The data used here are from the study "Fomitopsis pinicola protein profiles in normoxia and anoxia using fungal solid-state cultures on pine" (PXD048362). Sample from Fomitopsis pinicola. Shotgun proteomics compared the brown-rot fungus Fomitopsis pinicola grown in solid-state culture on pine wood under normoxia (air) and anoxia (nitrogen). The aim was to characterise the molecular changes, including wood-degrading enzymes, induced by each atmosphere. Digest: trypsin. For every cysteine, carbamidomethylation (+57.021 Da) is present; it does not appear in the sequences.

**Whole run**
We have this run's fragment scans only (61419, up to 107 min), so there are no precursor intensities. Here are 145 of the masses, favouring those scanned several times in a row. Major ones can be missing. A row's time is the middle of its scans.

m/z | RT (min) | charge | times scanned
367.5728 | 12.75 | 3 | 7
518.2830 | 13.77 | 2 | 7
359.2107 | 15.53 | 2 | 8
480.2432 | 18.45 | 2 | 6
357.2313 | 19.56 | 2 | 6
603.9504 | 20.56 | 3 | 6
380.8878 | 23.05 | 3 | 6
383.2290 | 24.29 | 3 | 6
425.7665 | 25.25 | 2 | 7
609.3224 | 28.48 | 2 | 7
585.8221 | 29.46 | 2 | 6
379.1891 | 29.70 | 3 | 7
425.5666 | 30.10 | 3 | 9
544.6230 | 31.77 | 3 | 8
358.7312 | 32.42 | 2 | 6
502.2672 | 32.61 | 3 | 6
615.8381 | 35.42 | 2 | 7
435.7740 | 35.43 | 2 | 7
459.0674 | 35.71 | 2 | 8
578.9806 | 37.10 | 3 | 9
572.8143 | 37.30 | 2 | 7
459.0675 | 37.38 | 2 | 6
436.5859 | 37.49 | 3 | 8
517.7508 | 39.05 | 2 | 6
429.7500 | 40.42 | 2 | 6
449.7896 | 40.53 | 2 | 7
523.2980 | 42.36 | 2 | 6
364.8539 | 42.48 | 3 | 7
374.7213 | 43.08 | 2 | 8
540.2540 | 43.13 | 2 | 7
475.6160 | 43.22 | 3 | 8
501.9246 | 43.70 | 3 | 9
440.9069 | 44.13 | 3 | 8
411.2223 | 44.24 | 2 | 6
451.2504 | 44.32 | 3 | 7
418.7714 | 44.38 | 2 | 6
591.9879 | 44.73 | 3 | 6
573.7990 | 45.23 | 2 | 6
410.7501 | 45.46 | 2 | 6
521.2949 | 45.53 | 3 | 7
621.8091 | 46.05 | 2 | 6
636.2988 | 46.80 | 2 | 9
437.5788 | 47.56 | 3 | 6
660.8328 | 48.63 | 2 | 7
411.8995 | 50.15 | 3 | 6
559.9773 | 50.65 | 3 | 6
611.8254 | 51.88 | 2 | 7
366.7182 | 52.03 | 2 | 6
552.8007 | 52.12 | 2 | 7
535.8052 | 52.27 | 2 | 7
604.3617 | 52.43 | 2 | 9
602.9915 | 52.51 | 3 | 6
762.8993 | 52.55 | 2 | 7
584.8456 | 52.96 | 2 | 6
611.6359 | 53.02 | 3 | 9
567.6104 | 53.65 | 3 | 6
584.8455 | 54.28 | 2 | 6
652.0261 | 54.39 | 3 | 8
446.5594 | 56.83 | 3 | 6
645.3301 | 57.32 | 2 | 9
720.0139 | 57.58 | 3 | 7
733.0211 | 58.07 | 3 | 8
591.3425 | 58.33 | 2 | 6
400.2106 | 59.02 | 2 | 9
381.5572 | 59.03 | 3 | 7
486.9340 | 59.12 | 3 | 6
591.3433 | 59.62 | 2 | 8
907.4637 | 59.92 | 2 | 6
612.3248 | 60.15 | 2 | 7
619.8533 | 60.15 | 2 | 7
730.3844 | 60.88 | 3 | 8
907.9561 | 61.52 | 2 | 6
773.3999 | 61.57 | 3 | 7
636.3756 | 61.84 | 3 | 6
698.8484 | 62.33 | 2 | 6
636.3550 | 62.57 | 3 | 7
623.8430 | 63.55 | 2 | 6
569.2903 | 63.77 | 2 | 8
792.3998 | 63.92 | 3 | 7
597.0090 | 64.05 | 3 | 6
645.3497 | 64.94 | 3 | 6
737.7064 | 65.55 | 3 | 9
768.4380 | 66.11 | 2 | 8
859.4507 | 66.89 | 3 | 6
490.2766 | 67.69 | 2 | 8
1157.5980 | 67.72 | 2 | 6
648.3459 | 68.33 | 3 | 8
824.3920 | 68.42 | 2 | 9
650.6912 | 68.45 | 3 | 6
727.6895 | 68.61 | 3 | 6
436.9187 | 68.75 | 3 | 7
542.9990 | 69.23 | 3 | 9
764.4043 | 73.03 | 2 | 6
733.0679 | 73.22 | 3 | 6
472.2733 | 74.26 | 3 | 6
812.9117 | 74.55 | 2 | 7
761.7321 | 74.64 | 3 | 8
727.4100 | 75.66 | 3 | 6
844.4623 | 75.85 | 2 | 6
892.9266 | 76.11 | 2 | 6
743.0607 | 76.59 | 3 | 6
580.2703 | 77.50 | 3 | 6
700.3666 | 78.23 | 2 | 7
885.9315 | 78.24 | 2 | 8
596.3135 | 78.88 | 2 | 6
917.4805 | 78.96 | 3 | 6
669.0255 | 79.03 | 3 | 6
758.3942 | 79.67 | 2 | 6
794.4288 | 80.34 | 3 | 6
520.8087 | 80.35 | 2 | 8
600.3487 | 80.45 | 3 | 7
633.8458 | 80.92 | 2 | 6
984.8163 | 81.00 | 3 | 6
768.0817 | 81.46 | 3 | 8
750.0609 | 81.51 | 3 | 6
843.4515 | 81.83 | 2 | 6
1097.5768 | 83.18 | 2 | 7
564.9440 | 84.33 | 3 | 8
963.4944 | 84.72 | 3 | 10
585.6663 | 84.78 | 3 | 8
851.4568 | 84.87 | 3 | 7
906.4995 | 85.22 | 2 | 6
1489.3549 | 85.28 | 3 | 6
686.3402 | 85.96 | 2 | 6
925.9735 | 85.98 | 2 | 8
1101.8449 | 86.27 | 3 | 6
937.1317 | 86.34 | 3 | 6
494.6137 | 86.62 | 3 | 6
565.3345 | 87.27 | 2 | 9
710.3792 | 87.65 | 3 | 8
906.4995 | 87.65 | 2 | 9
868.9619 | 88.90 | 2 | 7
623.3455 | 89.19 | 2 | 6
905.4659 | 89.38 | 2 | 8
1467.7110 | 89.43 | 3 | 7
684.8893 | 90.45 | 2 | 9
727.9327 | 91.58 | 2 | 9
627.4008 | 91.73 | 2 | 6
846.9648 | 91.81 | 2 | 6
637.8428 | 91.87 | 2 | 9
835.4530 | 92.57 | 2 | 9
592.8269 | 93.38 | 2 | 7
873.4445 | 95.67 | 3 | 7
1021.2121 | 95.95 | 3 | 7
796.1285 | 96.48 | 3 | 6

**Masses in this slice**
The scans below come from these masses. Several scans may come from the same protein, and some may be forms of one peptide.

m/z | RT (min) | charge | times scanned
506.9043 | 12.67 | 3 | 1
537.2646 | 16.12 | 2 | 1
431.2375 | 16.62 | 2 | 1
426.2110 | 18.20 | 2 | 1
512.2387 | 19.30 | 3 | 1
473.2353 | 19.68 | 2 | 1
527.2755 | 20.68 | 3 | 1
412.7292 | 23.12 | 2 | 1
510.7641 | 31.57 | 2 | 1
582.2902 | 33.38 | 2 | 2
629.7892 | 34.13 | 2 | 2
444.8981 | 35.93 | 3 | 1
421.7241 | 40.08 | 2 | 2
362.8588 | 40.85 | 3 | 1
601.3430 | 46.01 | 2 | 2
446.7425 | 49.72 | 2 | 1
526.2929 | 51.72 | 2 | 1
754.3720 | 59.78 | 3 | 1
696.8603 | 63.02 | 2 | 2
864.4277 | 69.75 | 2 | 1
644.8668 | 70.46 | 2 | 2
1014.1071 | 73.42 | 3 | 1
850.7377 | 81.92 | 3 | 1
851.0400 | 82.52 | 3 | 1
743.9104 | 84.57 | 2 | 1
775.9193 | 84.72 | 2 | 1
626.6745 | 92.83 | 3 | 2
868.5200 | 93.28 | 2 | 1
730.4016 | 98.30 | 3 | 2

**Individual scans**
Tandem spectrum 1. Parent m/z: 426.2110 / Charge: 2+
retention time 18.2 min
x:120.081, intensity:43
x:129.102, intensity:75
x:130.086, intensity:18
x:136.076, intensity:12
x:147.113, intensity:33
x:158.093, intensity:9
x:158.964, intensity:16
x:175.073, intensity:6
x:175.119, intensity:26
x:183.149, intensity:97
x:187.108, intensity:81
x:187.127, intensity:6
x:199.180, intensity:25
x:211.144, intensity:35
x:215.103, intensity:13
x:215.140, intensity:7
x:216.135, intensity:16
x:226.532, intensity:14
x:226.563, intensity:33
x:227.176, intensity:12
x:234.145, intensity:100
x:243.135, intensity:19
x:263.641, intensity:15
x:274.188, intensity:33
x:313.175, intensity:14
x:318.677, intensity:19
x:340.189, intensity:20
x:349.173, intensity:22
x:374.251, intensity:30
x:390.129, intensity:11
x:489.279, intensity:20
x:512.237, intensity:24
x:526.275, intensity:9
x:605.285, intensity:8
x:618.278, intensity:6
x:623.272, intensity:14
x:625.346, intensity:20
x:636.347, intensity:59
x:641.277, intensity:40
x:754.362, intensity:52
Best hit: PLEYDSK (prob. 99%)
Protein: NADP-dependent oxidoreductase domain-containing protein (FOMPIDRAFT_1022371, S8FQ17, Fomitopsis schrenkii)
Peak identities: 147.113 -> y1+, 234.145 -> y2+, 349.173 -> y3+, 512.237 -> y4+, 641.277 -> y5+, 754.362 -> y6+, 211.144 -> b2+, 340.189 -> b3+, 618.278 -> b5+, 129.102 -> y1-H2O+, 130.086 -> y1-NH3+, 216.135 -> y2-H2O+, 623.272 -> y5-H2O+, 183.149 -> a2+, 215.140 -> internal LE-CO, 243.135 -> internal LE, 136.076 -> Y immonium

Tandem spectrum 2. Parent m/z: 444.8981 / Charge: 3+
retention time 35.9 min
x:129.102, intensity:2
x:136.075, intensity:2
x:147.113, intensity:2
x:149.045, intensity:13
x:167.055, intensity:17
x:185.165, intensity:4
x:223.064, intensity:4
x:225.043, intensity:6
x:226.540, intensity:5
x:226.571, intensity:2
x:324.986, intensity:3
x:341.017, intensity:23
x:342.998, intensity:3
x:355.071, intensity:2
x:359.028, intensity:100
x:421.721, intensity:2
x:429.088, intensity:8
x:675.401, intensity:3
Best hit: VDYLHSELTQK (prob. 60%)
Protein: 2-isopropylmalate synthase (FOMPIDRAFT_1025911, S8F006, Fomitopsis schrenkii), if the peptide is right
Peak identities: 147.113 -> y1+, 421.721 -> y7++, 129.102 -> y1-H2O+, 136.075 -> Y immonium

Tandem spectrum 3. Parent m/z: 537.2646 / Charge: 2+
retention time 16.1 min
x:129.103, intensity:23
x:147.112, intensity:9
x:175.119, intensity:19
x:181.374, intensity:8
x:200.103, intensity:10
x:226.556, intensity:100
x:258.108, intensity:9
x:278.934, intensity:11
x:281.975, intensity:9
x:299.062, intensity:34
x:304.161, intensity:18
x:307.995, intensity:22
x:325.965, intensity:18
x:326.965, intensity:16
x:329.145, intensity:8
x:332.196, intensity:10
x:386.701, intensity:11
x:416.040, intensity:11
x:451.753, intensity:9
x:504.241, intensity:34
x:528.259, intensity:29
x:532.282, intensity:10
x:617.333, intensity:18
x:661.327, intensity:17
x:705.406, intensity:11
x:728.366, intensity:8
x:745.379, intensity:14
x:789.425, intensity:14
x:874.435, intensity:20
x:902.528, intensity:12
Best hit: QAEQLAEER (prob. 99%)
Protein: RNA polymerase II-associated protein (FOMPIDRAFT_1057960, S8EHX0, Fomitopsis schrenkii)
Peak identities: 175.119 -> y1+, 304.161 -> y2+, 504.241 -> y4+, 617.333 -> y5+, 745.379 -> y6+, 874.435 -> y7+, 200.103 -> b2+, 329.145 -> b3+, 728.366 -> y6-NH3+, 528.259 -> p-H2O++

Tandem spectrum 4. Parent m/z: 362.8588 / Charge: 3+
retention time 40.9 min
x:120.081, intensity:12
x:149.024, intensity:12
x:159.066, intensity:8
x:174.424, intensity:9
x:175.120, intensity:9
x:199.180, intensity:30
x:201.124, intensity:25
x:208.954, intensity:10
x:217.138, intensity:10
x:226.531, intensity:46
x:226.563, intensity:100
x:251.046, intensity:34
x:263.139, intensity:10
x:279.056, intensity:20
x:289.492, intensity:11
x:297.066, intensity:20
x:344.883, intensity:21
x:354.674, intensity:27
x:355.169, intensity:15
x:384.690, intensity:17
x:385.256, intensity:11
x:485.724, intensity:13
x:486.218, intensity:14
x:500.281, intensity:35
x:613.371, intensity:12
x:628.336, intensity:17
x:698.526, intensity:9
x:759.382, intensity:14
Best hit: no reliable match

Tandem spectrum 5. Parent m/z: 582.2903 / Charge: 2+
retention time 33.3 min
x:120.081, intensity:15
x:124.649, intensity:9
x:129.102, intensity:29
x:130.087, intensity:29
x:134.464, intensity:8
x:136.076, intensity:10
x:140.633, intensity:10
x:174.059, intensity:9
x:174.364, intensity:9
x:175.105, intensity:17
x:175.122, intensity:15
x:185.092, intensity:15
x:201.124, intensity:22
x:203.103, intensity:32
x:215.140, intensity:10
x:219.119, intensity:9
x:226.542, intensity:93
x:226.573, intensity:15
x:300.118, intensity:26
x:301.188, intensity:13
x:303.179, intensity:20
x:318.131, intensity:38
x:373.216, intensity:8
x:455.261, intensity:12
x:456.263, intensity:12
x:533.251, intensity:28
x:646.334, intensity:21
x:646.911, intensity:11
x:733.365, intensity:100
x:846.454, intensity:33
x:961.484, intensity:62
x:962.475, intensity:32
Best hit: TTDISICPTR (prob. 99%)
Protein: chitin deacetylase (FOMPIDRAFT_148786, S8FL90, Fomitopsis schrenkii)
Peak identities: 175.122 -> y1+, 373.216 -> y3+, 533.251 -> y4+, 646.334 -> y5+, 733.365 -> y6+, 846.454 -> y7+, 961.484 -> y8+, 203.103 -> b2+, 318.131 -> b3+, 185.092 -> b2-H2O+, 300.118 -> b3-H2O+, 175.105 -> a2+, 201.124 -> internal IS

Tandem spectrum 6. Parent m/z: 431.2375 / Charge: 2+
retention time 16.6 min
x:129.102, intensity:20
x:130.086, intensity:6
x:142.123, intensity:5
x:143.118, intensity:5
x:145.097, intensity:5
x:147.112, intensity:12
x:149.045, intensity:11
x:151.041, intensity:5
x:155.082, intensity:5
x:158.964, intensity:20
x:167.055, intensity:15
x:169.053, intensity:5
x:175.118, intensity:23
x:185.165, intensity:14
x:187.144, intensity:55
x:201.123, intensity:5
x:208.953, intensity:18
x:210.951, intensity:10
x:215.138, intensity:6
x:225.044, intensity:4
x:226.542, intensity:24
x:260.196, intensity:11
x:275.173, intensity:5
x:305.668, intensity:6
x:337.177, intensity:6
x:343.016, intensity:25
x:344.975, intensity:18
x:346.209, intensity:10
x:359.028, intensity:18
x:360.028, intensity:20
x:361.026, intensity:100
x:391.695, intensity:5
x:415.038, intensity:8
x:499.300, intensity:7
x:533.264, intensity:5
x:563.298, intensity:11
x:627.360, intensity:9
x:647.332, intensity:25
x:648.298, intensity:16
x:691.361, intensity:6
Best hit: TIDSVAGAK (prob. 99%)
Protein: 2-isopropylmalate synthase (FOMPIDRAFT_1025911, S8F006, Fomitopsis schrenkii)
Peak identities: 147.112 -> y1+, 275.173 -> y3+, 346.209 -> y4+, 647.332 -> y7+, 215.138 -> b2+, 129.102 -> y1-H2O+, 130.086 -> y1-NH3+, 201.123 -> y2-NH3+, 187.144 -> a2+

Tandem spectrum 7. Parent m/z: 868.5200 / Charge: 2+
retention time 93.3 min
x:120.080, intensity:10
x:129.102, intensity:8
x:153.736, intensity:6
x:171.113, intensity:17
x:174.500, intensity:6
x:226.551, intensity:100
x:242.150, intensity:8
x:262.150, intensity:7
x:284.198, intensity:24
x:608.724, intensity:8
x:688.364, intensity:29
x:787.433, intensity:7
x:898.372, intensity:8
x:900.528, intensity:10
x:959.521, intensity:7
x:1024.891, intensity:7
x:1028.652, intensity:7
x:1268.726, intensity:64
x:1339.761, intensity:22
Best hit: VALIAPTGLLVPTDLSR (prob. 99%)
Protein: AB hydrolase-1 domain-containing protein (FOMPIDRAFT_1036614, S8E782, Fomitopsis schrenkii)
Peak identities: 262.150 -> y2+, 688.364 -> y6+, 787.433 -> y7+, 1268.726 -> y12+, 1339.761 -> y13+, 171.113 -> b2+, 284.198 -> b3+

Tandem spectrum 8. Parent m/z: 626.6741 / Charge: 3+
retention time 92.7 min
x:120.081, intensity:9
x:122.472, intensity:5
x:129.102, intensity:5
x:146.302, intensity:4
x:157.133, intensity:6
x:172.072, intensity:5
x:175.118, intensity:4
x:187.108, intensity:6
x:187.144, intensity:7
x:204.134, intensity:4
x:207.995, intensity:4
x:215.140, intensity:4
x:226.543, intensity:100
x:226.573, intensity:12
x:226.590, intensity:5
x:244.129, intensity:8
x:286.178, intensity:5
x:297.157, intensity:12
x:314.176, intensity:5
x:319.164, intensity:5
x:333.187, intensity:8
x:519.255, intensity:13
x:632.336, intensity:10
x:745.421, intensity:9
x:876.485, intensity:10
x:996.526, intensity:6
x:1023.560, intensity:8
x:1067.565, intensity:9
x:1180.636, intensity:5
Best hit: GNGLLTAAIAALNEHIDGK (prob. 90%)
Protein: 2-isopropylmalate synthase (FOMPIDRAFT_1025911, S8F006, Fomitopsis schrenkii)
Peak identities: 204.134 -> y2+, 319.164 -> y3+, 996.526 -> y9+, 1067.565 -> y10+, 1180.636 -> y11+, 172.072 -> b2+, 129.102 -> y1-H2O+, 187.108 -> y2-NH3+

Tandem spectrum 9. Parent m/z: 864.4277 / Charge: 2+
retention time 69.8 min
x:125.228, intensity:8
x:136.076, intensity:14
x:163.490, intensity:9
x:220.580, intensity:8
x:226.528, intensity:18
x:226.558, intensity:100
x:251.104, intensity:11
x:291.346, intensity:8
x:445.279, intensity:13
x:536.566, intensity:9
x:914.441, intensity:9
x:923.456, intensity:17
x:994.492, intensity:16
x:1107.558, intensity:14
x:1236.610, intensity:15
Best hit: AASYVELAYEADGGAIK (prob. 90%)
Protein: 2-isopropylmalate synthase (FOMPIDRAFT_1025911, S8F006, Fomitopsis schrenkii)
Peak identities: 445.279 -> y5+, 923.456 -> y9+, 994.492 -> y10+, 1107.558 -> y11+, 1236.610 -> y12+, 136.076 -> Y immonium

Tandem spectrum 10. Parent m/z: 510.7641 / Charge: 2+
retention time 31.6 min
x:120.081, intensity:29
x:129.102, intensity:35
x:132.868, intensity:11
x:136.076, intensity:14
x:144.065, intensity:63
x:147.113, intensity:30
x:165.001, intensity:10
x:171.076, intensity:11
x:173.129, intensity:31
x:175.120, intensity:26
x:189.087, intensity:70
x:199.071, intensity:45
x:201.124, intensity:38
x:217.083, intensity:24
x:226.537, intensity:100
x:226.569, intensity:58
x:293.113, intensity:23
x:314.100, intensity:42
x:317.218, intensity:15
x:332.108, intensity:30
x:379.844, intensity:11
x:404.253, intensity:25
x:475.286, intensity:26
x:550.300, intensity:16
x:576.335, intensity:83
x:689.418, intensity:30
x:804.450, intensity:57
Best hit: DTDITASGLK (prob. 99%)
Protein: 2-isopropylmalate synthase (FOMPIDRAFT_1025911, S8F006, Fomitopsis schrenkii)
Peak identities: 147.113 -> y1+, 317.218 -> y3+, 404.253 -> y4+, 475.286 -> y5+, 576.335 -> y6+, 689.418 -> y7+, 804.450 -> y8+, 217.083 -> b2+, 332.108 -> b3+, 129.102 -> y1-H2O+, 199.071 -> b2-H2O+, 314.100 -> b3-H2O+, 189.087 -> a2+

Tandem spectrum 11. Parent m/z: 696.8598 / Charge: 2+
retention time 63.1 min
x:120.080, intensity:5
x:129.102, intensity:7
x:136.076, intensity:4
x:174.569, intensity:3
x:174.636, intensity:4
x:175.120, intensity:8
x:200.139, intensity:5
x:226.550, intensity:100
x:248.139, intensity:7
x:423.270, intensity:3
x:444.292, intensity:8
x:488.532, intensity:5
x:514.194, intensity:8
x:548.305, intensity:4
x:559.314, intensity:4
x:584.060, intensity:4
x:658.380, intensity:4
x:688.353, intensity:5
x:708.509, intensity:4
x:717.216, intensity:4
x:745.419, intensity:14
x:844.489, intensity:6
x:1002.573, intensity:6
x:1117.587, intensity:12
Best hit: QFDGTVSVDGVLR (prob. 99%)
Protein: 2-isopropylmalate synthase (FOMPIDRAFT_1025911, S8F006, Fomitopsis schrenkii)
Peak identities: 175.120 -> y1+, 444.292 -> y4+, 559.314 -> y5+, 658.380 -> y6+, 745.419 -> y7+, 844.489 -> y8+, 1002.573 -> y10+, 1117.587 -> y11+, 248.139 -> a2+, 688.353 -> p-NH3++, 120.080 -> F immonium

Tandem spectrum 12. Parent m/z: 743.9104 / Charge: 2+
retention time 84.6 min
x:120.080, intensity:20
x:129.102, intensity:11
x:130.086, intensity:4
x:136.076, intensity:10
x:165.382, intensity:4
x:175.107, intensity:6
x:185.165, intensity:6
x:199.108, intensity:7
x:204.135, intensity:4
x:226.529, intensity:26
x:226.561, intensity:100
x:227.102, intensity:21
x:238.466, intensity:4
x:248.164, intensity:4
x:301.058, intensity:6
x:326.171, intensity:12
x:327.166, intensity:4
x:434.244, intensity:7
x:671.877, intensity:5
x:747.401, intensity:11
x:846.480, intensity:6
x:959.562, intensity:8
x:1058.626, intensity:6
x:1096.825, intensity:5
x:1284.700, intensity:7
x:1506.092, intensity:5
Best hit: TTPEVIVELAWTK (prob. 99%)
Protein: chitin deacetylase (FOMPIDRAFT_148786, S8FL90, Fomitopsis schrenkii)
Peak identities: 248.164 -> y2+, 434.244 -> y3+, 747.401 -> y6+, 846.480 -> y7+, 959.562 -> y8+, 1058.626 -> y9+, 1284.700 -> y11+, 129.102 -> y1-H2O+, 130.086 -> y1-NH3+, 175.107 -> a2+

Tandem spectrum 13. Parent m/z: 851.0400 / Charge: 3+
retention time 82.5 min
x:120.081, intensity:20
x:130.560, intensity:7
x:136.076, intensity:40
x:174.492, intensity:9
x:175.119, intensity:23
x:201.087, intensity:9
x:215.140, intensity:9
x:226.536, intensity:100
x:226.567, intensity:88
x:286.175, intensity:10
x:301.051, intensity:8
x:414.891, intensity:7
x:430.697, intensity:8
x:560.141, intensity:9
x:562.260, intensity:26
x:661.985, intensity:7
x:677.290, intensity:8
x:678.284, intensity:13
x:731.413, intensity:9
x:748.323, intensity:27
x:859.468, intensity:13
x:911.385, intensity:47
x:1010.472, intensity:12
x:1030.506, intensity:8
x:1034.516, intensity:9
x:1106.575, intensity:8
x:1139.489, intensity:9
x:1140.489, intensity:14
Best hit: VAYDNGINMFDTAEVYADGNSER (prob. 90%)
Protein: NADP-dependent oxidoreductase domain-containing protein (FOMPIDRAFT_1022371, S8FQ17, Fomitopsis schrenkii)
Peak identities: 175.119 -> y1+, 562.260 -> y5+, 677.290 -> y6+, 748.323 -> y7+, 911.385 -> y8+, 1139.489 -> y10+, 120.081 -> F immonium, 136.076 -> Y immonium

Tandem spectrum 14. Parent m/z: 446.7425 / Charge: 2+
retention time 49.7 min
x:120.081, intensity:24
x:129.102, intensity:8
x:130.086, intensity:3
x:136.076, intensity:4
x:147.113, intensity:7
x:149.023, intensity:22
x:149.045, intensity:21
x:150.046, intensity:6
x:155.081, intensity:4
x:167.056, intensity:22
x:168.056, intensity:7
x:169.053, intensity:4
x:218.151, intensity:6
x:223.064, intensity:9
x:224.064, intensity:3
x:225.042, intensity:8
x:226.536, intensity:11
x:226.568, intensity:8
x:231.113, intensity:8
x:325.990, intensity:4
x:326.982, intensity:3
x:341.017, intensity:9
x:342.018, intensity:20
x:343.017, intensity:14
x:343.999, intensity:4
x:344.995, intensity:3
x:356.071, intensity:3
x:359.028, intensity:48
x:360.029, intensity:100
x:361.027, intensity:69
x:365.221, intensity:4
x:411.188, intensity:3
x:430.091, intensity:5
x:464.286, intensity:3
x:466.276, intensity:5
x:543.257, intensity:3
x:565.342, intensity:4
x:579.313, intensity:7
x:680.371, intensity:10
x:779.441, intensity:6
Best hit: EALDVFAK (prob. 90%)
Protein: RNA polymerase II-associated protein (FOMPIDRAFT_1057960, S8EHX0, Fomitopsis schrenkii)
Peak identities: 147.113 -> y1+, 218.151 -> y2+, 365.221 -> y3+, 464.286 -> y4+, 579.313 -> y5+, 129.102 -> y1-H2O+, 130.086 -> y1-NH3+, 411.188 -> b4-H2O+, 120.081 -> F immonium

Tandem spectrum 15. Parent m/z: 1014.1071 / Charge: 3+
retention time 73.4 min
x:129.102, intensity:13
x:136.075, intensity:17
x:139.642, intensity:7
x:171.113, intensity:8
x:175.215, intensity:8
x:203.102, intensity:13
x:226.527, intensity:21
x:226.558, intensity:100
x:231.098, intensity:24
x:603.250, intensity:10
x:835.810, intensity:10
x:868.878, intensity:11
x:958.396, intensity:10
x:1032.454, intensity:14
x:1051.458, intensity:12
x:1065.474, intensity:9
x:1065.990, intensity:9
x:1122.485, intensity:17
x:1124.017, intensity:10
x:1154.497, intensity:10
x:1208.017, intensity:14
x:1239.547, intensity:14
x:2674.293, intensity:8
Best hit: VAYDNGINMFDTAEVYADGNSEREM[Oxidation]GR (prob. 60%)
Protein: NADP-dependent oxidoreductase domain-containing protein (FOMPIDRAFT_1022371, S8FQ17, Fomitopsis schrenkii), if the peptide is right
Peak identities: 1051.458 -> y9+, 958.396 -> y17++, 1154.497 -> y20++, 1239.547 -> y22++, 171.113 -> b2+, 1122.485 -> y20-CH4SO++, 603.250 -> b6-NH3+, 136.075 -> Y immonium

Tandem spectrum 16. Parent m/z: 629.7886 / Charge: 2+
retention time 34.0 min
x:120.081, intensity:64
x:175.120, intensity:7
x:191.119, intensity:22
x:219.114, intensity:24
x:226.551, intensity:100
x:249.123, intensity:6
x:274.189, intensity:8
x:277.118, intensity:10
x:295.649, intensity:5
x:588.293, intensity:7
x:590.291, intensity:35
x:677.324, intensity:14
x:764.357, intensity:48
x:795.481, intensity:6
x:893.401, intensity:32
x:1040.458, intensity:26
Best hit: AFFESSPGSSSR (prob. 99%)
Protein: V-type proton ATPase subunit (FOMPIDRAFT_69178, S8G4Q9, Fomitopsis schrenkii)
Peak identities: 175.120 -> y1+, 590.291 -> y6+, 295.649 -> y6++, 677.324 -> y7+, 764.357 -> y8+, 893.401 -> y9+, 1040.458 -> y10+, 219.114 -> b2+, 191.119 -> a2+, 249.123 -> internal FE-CO, 277.118 -> internal FE, 120.081 -> F immonium

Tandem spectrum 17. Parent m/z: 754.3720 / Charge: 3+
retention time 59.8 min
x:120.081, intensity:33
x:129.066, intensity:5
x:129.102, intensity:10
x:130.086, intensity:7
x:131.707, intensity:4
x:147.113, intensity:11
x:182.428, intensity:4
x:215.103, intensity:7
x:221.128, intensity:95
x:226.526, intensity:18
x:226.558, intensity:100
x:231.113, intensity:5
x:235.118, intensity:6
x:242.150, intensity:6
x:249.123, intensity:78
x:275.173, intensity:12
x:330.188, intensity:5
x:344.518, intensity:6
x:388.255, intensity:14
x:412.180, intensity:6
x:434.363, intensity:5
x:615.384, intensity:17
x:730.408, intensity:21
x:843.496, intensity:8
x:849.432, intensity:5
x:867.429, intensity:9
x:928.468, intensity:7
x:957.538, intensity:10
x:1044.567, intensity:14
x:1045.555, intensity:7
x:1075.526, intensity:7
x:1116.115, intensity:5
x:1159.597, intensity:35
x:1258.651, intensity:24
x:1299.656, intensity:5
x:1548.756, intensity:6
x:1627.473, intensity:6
Best hit: HPYAGELVFTAFSGSHQDAVK (prob. 60%)
Protein: 2-isopropylmalate synthase (FOMPIDRAFT_1025911, S8F006, Fomitopsis schrenkii), if the peptide is right
Peak identities: 147.113 -> y1+, 1075.526 -> y10+, 235.118 -> b2+, 867.429 -> b8+, 129.102 -> y1-H2O+, 130.086 -> y1-NH3+, 849.432 -> b8-H2O+, 120.081 -> F immonium
Probably mixed in: TFVDSNIDGGIIQK (2+), giving 249.123 -> b2+, 275.173 -> y2+, 388.255 -> y3+, 615.384 -> y6+, 730.408 -> y7+, 843.496 -> y8+, 957.538 -> y9+, 1044.567 -> y10+, 1159.597 -> y11+

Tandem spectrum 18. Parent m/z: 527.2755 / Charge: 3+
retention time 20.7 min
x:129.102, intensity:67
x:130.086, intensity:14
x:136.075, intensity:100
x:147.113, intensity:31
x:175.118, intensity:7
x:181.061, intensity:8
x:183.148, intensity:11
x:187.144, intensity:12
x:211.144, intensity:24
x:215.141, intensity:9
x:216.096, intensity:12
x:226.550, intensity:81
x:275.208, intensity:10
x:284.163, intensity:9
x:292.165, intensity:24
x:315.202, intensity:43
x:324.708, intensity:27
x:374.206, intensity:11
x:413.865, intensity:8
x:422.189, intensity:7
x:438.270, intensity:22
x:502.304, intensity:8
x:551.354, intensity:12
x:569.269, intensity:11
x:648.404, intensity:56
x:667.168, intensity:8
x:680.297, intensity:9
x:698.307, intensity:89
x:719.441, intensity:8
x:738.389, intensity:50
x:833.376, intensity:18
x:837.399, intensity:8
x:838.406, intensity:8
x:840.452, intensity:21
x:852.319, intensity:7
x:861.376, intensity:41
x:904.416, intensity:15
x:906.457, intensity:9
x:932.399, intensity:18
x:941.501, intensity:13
Best hit: ERPEGEYAPLYKK (prob. 99%)
Protein: NADP-dependent oxidoreductase domain-containing protein (FOMPIDRAFT_1022371, S8FQ17, Fomitopsis schrenkii)
Peak identities: 147.113 -> y1+, 275.208 -> y2+, 438.270 -> y3+, 551.354 -> y4+, 648.404 -> y5+, 324.708 -> y5++, 719.441 -> y6+, 569.269 -> b5+, 698.307 -> b6+, 861.376 -> b7+, 932.399 -> b8+, 129.102 -> y1-H2O+, 130.086 -> y1-NH3+, 680.297 -> b6-H2O+, 422.189 -> b7-H2O++, 833.376 -> a7+, 904.416 -> a8+, 183.148 -> internal PL-CO, 211.144 -> internal PL, 292.165 -> internal YK, 374.206 -> internal PLY, 502.304 -> internal PLYK, 136.075 -> Y immonium

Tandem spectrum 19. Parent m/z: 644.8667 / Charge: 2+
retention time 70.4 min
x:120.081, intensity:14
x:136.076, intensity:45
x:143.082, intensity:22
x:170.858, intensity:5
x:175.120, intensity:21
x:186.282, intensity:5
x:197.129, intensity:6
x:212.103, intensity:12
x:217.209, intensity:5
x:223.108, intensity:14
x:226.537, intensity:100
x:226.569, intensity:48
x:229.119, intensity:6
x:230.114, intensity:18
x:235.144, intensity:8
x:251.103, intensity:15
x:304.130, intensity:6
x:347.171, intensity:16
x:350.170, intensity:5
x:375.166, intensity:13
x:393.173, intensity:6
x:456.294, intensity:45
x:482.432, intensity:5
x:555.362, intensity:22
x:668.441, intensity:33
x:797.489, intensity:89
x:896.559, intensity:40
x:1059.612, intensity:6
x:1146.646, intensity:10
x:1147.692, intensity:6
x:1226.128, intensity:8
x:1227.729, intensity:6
Best hit: AASYVELVPLAR (prob. 99%)
Protein: 2-isopropylmalate synthase (FOMPIDRAFT_1025911, S8F006, Fomitopsis schrenkii)
Peak identities: 175.120 -> y1+, 456.294 -> y4+, 555.362 -> y5+, 668.441 -> y6+, 797.489 -> y7+, 896.559 -> y8+, 1059.612 -> y9+, 1146.646 -> y10+, 143.082 -> b2+, 230.114 -> b3+, 393.173 -> b4+, 212.103 -> b3-H2O+, 375.166 -> b4-H2O+, 197.129 -> internal VP, 223.108 -> internal SY-CO, 229.119 -> internal VE, 251.103 -> internal SY, 350.170 -> internal SYV, 136.076 -> Y immonium

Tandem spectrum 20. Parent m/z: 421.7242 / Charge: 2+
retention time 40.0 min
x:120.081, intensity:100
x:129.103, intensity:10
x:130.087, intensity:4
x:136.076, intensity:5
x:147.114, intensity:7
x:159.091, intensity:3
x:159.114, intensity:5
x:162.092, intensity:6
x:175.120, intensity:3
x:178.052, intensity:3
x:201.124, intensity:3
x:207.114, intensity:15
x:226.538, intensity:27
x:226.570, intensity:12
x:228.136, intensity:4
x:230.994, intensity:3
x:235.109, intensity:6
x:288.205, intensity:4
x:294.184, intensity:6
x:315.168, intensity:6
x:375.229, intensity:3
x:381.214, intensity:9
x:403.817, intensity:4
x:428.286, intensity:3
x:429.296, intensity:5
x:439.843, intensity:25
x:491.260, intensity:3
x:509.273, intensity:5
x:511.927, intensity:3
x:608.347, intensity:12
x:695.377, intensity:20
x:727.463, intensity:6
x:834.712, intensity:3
Best hit: FSVQSFK (prob. 95%)
Protein: 2-isopropylmalate synthase (FOMPIDRAFT_1025911, S8F006, Fomitopsis schrenkii)
Peak identities: 147.114 -> y1+, 294.184 -> y2+, 381.214 -> y3+, 509.273 -> y4+, 608.347 -> y5+, 695.377 -> y6+, 235.109 -> b2+, 129.103 -> y1-H2O+, 130.087 -> y1-NH3+, 491.260 -> y4-H2O+, 207.114 -> a2+, 228.136 -> internal VQ, 315.168 -> internal SVQ, 120.081 -> F immonium

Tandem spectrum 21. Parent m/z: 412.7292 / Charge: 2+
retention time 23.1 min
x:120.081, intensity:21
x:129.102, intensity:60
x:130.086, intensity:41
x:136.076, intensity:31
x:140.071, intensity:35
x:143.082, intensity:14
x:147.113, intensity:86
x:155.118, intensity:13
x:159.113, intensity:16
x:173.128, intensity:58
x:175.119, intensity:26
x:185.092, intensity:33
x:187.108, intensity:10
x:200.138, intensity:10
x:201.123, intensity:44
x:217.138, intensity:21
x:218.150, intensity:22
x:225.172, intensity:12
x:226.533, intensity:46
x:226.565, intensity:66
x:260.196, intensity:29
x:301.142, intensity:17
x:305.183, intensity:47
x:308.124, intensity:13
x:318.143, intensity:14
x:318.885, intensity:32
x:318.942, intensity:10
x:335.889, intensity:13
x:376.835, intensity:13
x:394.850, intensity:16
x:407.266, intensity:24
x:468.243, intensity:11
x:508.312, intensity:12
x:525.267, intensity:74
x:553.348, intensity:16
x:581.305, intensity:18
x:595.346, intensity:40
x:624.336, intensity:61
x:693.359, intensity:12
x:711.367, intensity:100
Best hit: LSVGYSAK (prob. 99%)
Protein: 2-isopropylmalate synthase (FOMPIDRAFT_1025911, S8F006, Fomitopsis schrenkii)
Peak identities: 147.113 -> y1+, 218.150 -> y2+, 305.183 -> y3+, 468.243 -> y4+, 525.267 -> y5+, 624.336 -> y6+, 711.367 -> y7+, 201.123 -> b2+, 129.102 -> y1-H2O+, 130.086 -> y1-NH3+, 200.138 -> y2-H2O+, 693.359 -> y7-H2O+, 173.128 -> a2+, 159.113 -> internal SV-CO, 187.108 -> internal SV, 308.124 -> internal GYS, 136.076 -> Y immonium

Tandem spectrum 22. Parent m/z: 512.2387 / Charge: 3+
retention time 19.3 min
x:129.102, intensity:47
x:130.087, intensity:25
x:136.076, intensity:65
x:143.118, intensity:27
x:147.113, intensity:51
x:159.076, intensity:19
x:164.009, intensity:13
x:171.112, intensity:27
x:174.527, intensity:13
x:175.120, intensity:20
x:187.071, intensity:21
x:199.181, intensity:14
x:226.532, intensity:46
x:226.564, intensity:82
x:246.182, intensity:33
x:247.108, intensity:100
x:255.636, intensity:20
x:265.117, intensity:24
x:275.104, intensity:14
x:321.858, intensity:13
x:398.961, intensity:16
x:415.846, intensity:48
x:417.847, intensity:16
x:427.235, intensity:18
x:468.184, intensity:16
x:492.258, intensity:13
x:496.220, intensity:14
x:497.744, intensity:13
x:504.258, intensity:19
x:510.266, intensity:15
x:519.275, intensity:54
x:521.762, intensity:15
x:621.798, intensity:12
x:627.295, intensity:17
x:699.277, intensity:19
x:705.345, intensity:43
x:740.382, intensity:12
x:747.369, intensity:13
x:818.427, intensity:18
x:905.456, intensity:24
Best hit: EYAEHSIGEGSEVK (prob. 99%)
Protein: 2-isopropylmalate synthase (FOMPIDRAFT_1025911, S8F006, Fomitopsis schrenkii)
Peak identities: 147.113 -> y1+, 246.182 -> y2+, 519.275 -> y5+, 705.345 -> y7+, 818.427 -> y8+, 905.456 -> y9+, 521.762 -> y10++, 621.798 -> y12++, 129.102 -> y1-H2O+, 130.087 -> y1-NH3+, 275.104 -> b2-H2O+, 699.277 -> b6-H2O+, 265.117 -> a2+, 136.076 -> Y immonium

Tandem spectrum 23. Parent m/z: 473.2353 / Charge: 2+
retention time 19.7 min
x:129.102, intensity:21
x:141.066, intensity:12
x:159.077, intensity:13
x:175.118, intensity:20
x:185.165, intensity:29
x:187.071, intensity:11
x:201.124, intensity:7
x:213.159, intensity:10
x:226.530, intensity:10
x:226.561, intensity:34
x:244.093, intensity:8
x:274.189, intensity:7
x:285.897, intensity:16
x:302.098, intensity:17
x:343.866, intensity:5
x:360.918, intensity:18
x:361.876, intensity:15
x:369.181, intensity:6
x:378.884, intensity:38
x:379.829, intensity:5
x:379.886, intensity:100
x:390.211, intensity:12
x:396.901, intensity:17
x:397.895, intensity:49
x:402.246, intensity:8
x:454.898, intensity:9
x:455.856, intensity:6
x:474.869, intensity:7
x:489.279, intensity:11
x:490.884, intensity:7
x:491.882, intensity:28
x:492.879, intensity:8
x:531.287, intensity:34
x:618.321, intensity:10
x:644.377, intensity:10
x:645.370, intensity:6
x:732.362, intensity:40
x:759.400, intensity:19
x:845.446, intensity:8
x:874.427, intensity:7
Best hit: ADDIEQVR (prob. 99%)
Protein: V-type proton ATPase subunit (FOMPIDRAFT_69178, S8G4Q9, Fomitopsis schrenkii)
Peak identities: 175.118 -> y1+, 274.189 -> y2+, 402.246 -> y3+, 531.287 -> y4+, 644.377 -> y5+, 759.400 -> y6+, 874.427 -> y7+, 187.071 -> b2+, 302.098 -> b3+, 159.077 -> a2+
Probably mixed in: VLNEVSAGR (2+), giving 213.159 -> b2+, 390.211 -> y4+, 489.279 -> y5+, 618.321 -> y6+, 732.362 -> y7+, 845.446 -> y8+

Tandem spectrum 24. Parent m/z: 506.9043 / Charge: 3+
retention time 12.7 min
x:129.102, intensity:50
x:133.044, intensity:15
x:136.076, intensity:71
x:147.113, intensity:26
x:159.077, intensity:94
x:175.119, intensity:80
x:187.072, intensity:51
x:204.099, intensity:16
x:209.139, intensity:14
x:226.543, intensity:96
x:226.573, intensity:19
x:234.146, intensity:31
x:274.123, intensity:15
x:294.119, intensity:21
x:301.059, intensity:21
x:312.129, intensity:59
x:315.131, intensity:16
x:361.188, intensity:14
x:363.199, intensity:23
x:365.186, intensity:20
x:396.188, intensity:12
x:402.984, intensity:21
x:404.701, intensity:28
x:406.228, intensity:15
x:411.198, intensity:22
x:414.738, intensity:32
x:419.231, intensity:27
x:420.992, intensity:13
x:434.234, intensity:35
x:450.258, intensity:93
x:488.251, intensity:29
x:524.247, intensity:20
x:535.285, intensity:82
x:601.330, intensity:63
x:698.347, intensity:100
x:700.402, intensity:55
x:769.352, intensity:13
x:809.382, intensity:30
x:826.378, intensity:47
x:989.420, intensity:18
Best hit: KTYHYGGSTYEGR (prob. 99%)
Protein: 2-isopropylmalate synthase (FOMPIDRAFT_1025911, S8F006, Fomitopsis schrenkii)
Peak identities: 175.119 -> y1+, 361.188 -> y3+, 524.247 -> y4+, 769.352 -> y7+, 826.378 -> y8+, 989.420 -> y9+, 136.076 -> Y immonium

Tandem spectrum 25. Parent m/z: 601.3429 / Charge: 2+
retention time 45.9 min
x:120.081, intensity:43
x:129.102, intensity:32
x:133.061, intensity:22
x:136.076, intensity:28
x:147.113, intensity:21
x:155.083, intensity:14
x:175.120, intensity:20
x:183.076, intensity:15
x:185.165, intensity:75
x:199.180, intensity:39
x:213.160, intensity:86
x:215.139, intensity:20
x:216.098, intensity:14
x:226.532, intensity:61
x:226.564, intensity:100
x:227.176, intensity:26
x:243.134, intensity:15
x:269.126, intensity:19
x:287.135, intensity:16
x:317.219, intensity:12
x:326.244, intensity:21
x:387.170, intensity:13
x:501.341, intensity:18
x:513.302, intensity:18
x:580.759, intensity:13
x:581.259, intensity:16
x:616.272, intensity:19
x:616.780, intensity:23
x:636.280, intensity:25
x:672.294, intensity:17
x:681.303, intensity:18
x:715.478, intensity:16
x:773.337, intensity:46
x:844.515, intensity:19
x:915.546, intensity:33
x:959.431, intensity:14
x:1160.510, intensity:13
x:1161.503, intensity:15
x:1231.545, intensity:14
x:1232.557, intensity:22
Best hit: ASQAETLALAVK (prob. 99%)
Protein: 2-isopropylmalate synthase (FOMPIDRAFT_1025911, S8F006, Fomitopsis schrenkii)
Peak identities: 147.113 -> y1+, 317.219 -> y3+, 501.341 -> y5+, 715.478 -> y7+, 844.515 -> y8+, 915.546 -> y9+, 287.135 -> b3+, 129.102 -> y1-H2O+, 513.302 -> y10-H2O++, 269.126 -> b3-H2O+

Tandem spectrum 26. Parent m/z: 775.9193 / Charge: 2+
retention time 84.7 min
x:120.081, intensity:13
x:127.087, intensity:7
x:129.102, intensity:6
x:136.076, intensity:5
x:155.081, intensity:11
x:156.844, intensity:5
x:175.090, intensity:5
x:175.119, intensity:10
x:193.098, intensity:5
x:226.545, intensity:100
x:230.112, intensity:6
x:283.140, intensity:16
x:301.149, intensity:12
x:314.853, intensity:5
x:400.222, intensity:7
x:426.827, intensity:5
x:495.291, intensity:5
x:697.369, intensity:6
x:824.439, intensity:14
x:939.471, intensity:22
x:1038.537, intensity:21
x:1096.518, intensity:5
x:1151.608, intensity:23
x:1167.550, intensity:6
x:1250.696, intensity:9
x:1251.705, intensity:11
Best hit: ATQVLVDQFNFLR (prob. 99%)
Protein: V-type proton ATPase subunit (FOMPIDRAFT_69178, S8G4Q9, Fomitopsis schrenkii)
Peak identities: 175.119 -> y1+, 824.439 -> y6+, 939.471 -> y7+, 1038.537 -> y8+, 1151.608 -> y9+, 1250.696 -> y10+, 301.149 -> b3+, 400.222 -> b4+, 155.081 -> b2-H2O+, 283.140 -> b3-H2O+, 495.291 -> b5-H2O+, 230.112 -> internal TQ, 120.081 -> F immonium, 1251.705 -> y10+ 13C

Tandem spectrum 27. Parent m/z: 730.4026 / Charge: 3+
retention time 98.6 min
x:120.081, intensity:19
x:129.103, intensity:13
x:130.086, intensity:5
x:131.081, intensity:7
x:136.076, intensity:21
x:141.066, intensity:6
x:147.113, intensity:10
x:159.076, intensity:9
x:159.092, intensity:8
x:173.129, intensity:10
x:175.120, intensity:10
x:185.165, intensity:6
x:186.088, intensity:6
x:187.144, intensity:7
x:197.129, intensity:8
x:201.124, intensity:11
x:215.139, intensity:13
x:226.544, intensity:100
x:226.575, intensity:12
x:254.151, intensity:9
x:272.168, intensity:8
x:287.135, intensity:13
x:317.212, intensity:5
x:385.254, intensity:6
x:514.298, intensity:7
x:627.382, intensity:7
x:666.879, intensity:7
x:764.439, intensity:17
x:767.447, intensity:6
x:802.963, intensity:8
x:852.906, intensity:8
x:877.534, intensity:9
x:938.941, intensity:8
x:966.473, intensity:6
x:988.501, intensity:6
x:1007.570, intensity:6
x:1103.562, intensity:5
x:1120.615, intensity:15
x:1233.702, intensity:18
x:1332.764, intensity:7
Best hit: TGQADIASLVLNELHLELPR (prob. 99%)
Protein: 2-isopropylmalate synthase (FOMPIDRAFT_1025911, S8F006, Fomitopsis schrenkii)
Peak identities: 175.120 -> y1+, 272.168 -> y2+, 385.254 -> y3+, 514.298 -> y4+, 627.382 -> y5+, 764.439 -> y6+, 877.534 -> y7+, 1120.615 -> y9+, 1233.702 -> y10+, 1332.764 -> y11+, 666.879 -> y11++, 159.076 -> b2+, 287.135 -> b3+, 1007.570 -> y18-NH3++, 141.066 -> b2-H2O+, 131.081 -> a2+

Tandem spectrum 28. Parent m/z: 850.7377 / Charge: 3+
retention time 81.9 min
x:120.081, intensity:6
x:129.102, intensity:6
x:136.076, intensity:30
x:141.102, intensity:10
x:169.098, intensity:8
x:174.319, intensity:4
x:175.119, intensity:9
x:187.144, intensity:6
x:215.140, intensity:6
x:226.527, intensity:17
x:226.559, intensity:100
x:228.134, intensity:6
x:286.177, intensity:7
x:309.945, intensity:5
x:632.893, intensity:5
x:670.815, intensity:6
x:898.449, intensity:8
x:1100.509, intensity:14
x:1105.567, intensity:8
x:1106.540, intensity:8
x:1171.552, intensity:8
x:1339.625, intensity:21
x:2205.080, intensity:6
Best hit: CGFKEIEIAYPAASDTDFNFVR (prob. 60%)
Protein: 2-isopropylmalate synthase (FOMPIDRAFT_1025911, S8F006, Fomitopsis schrenkii), if the peptide is right
Peak identities: 175.119 -> y1+, 898.449 -> y7+, 1100.509 -> y9+, 1171.552 -> y10+, 1339.625 -> y12+, 120.081 -> F immonium, 136.076 -> Y immonium

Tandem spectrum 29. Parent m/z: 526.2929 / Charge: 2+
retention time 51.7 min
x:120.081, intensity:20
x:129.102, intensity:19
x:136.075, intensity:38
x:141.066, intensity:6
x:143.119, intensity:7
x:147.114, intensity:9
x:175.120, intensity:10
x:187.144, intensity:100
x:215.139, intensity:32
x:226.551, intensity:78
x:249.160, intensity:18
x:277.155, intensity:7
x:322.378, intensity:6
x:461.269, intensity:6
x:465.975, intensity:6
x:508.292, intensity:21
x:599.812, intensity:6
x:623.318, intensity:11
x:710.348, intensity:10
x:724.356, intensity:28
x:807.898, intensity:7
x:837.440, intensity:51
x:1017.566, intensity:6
Best hit: TILTDGYIR (prob. 99%)
Protein: RNA polymerase II-associated protein (FOMPIDRAFT_1057960, S8EHX0, Fomitopsis schrenkii)
Peak identities: 175.120 -> y1+, 508.292 -> y4+, 623.318 -> y5+, 724.356 -> y6+, 837.440 -> y7+, 215.139 -> b2+, 187.144 -> a2+, 249.160 -> internal YI-CO, 277.155 -> internal YI, 136.075 -> Y immonium

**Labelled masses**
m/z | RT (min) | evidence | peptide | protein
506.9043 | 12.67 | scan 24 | KTYHYGGSTYEGR | 2-isopropylmalate synthase (S8F006)
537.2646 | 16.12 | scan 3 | QAEQLAEER | RNA polymerase II-associated protein (S8EHX0)
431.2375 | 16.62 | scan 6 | TIDSVAGAK | 2-isopropylmalate synthase (S8F006)
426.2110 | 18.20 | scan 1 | PLEYDSK | NADP-dependent oxidoreductase domain-containing protein (S8FQ17)
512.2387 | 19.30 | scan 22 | EYAEHSIGEGSEVK | 2-isopropylmalate synthase (S8F006)
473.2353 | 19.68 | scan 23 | ADDIEQVR | V-type proton ATPase subunit (S8G4Q9)
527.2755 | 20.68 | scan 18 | ERPEGEYAPLYKK | NADP-dependent oxidoreductase domain-containing protein (S8FQ17)
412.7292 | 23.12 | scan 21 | LSVGYSAK | 2-isopropylmalate synthase (S8F006)
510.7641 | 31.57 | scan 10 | DTDITASGLK | 2-isopropylmalate synthase (S8F006)
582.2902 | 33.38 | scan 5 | TTDISICPTR | chitin deacetylase (S8FL90)
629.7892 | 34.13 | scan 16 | AFFESSPGSSSR | V-type proton ATPase subunit (S8G4Q9)
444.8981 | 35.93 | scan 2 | VDYLHSELTQK (uncertain) | 2-isopropylmalate synthase (S8F006), if the peptide is right
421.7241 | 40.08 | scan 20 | FSVQSFK | 2-isopropylmalate synthase (S8F006)
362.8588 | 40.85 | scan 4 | not assigned | -
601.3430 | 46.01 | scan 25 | ASQAETLALAVK | 2-isopropylmalate synthase (S8F006)
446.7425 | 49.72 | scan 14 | EALDVFAK | RNA polymerase II-associated protein (S8EHX0)
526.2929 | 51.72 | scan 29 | TILTDGYIR | RNA polymerase II-associated protein (S8EHX0)
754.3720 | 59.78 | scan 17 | HPYAGELVFTAFSGSHQDAVK (uncertain) | 2-isopropylmalate synthase (S8F006), if the peptide is right
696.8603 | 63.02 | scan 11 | QFDGTVSVDGVLR | 2-isopropylmalate synthase (S8F006)
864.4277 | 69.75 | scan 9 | AASYVELAYEADGGAIK | 2-isopropylmalate synthase (S8F006)
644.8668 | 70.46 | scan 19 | AASYVELVPLAR | 2-isopropylmalate synthase (S8F006)
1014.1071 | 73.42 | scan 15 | VAYDNGINMFDTAEVYADGNSEREM[Oxidation]GR (uncertain) | NADP-dependent oxidoreductase domain-containing protein (S8FQ17), if the peptide is right
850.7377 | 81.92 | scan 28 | CGFKEIEIAYPAASDTDFNFVR (uncertain) | 2-isopropylmalate synthase (S8F006), if the peptide is right
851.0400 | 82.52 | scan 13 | VAYDNGINMFDTAEVYADGNSER | NADP-dependent oxidoreductase domain-containing protein (S8FQ17)
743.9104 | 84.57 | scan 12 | TTPEVIVELAWTK | chitin deacetylase (S8FL90)
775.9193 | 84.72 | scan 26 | ATQVLVDQFNFLR | V-type proton ATPase subunit (S8G4Q9)
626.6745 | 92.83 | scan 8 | GNGLLTAAIAALNEHIDGK | 2-isopropylmalate synthase (S8F006)
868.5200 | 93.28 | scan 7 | VALIAPTGLLVPTDLSR | AB hydrolase-1 domain-containing protein (S8E782)
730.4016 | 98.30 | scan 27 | TGQADIASLVLNELHLELPR | 2-isopropylmalate synthase (S8F006)

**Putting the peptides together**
- Scans 1, 13 and 18: 3 peptides of NADP-dependent oxidoreductase domain-containing protein (FOMPIDRAFT_1022371, S8FQ17, Fomitopsis schrenkii). These scans cover residues 2-8, 48-70 and 197-209 of its 353 residues. Scan 15 may belong here too.
- Scans 3, 14 and 29: 3 peptides of RNA polymerase II-associated protein (FOMPIDRAFT_1057960, S8EHX0, Fomitopsis schrenkii). These scans cover residues 338-346, 750-757 and 964-972 of its 1154 residues.
- Scans 5 and 12: 2 peptides of chitin deacetylase (FOMPIDRAFT_148786, S8FL90, Fomitopsis schrenkii). These scans cover residues 179-188 and 257-269 of its 479 residues.
- Scans 6, 8, 9, 10, 11, 19, 20, 21, 22, 24, 25 and 27: 12 peptides of 2-isopropylmalate synthase (FOMPIDRAFT_1025911, S8F006, Fomitopsis schrenkii). These scans cover residues 115-123, 144-155, 450-462, 490-502, 545-556, 603-630, 675-681, 710-728, 733-763 and 772-781 of its 801 residues. Scans 2, 17 and 28 may belong here too.
- Scans 16, 23 and 26: 3 peptides of V-type proton ATPase subunit (FOMPIDRAFT_69178, S8G4Q9, Fomitopsis schrenkii). These scans cover residues 71-83, 255-262 and 273-284 of its 373 residues.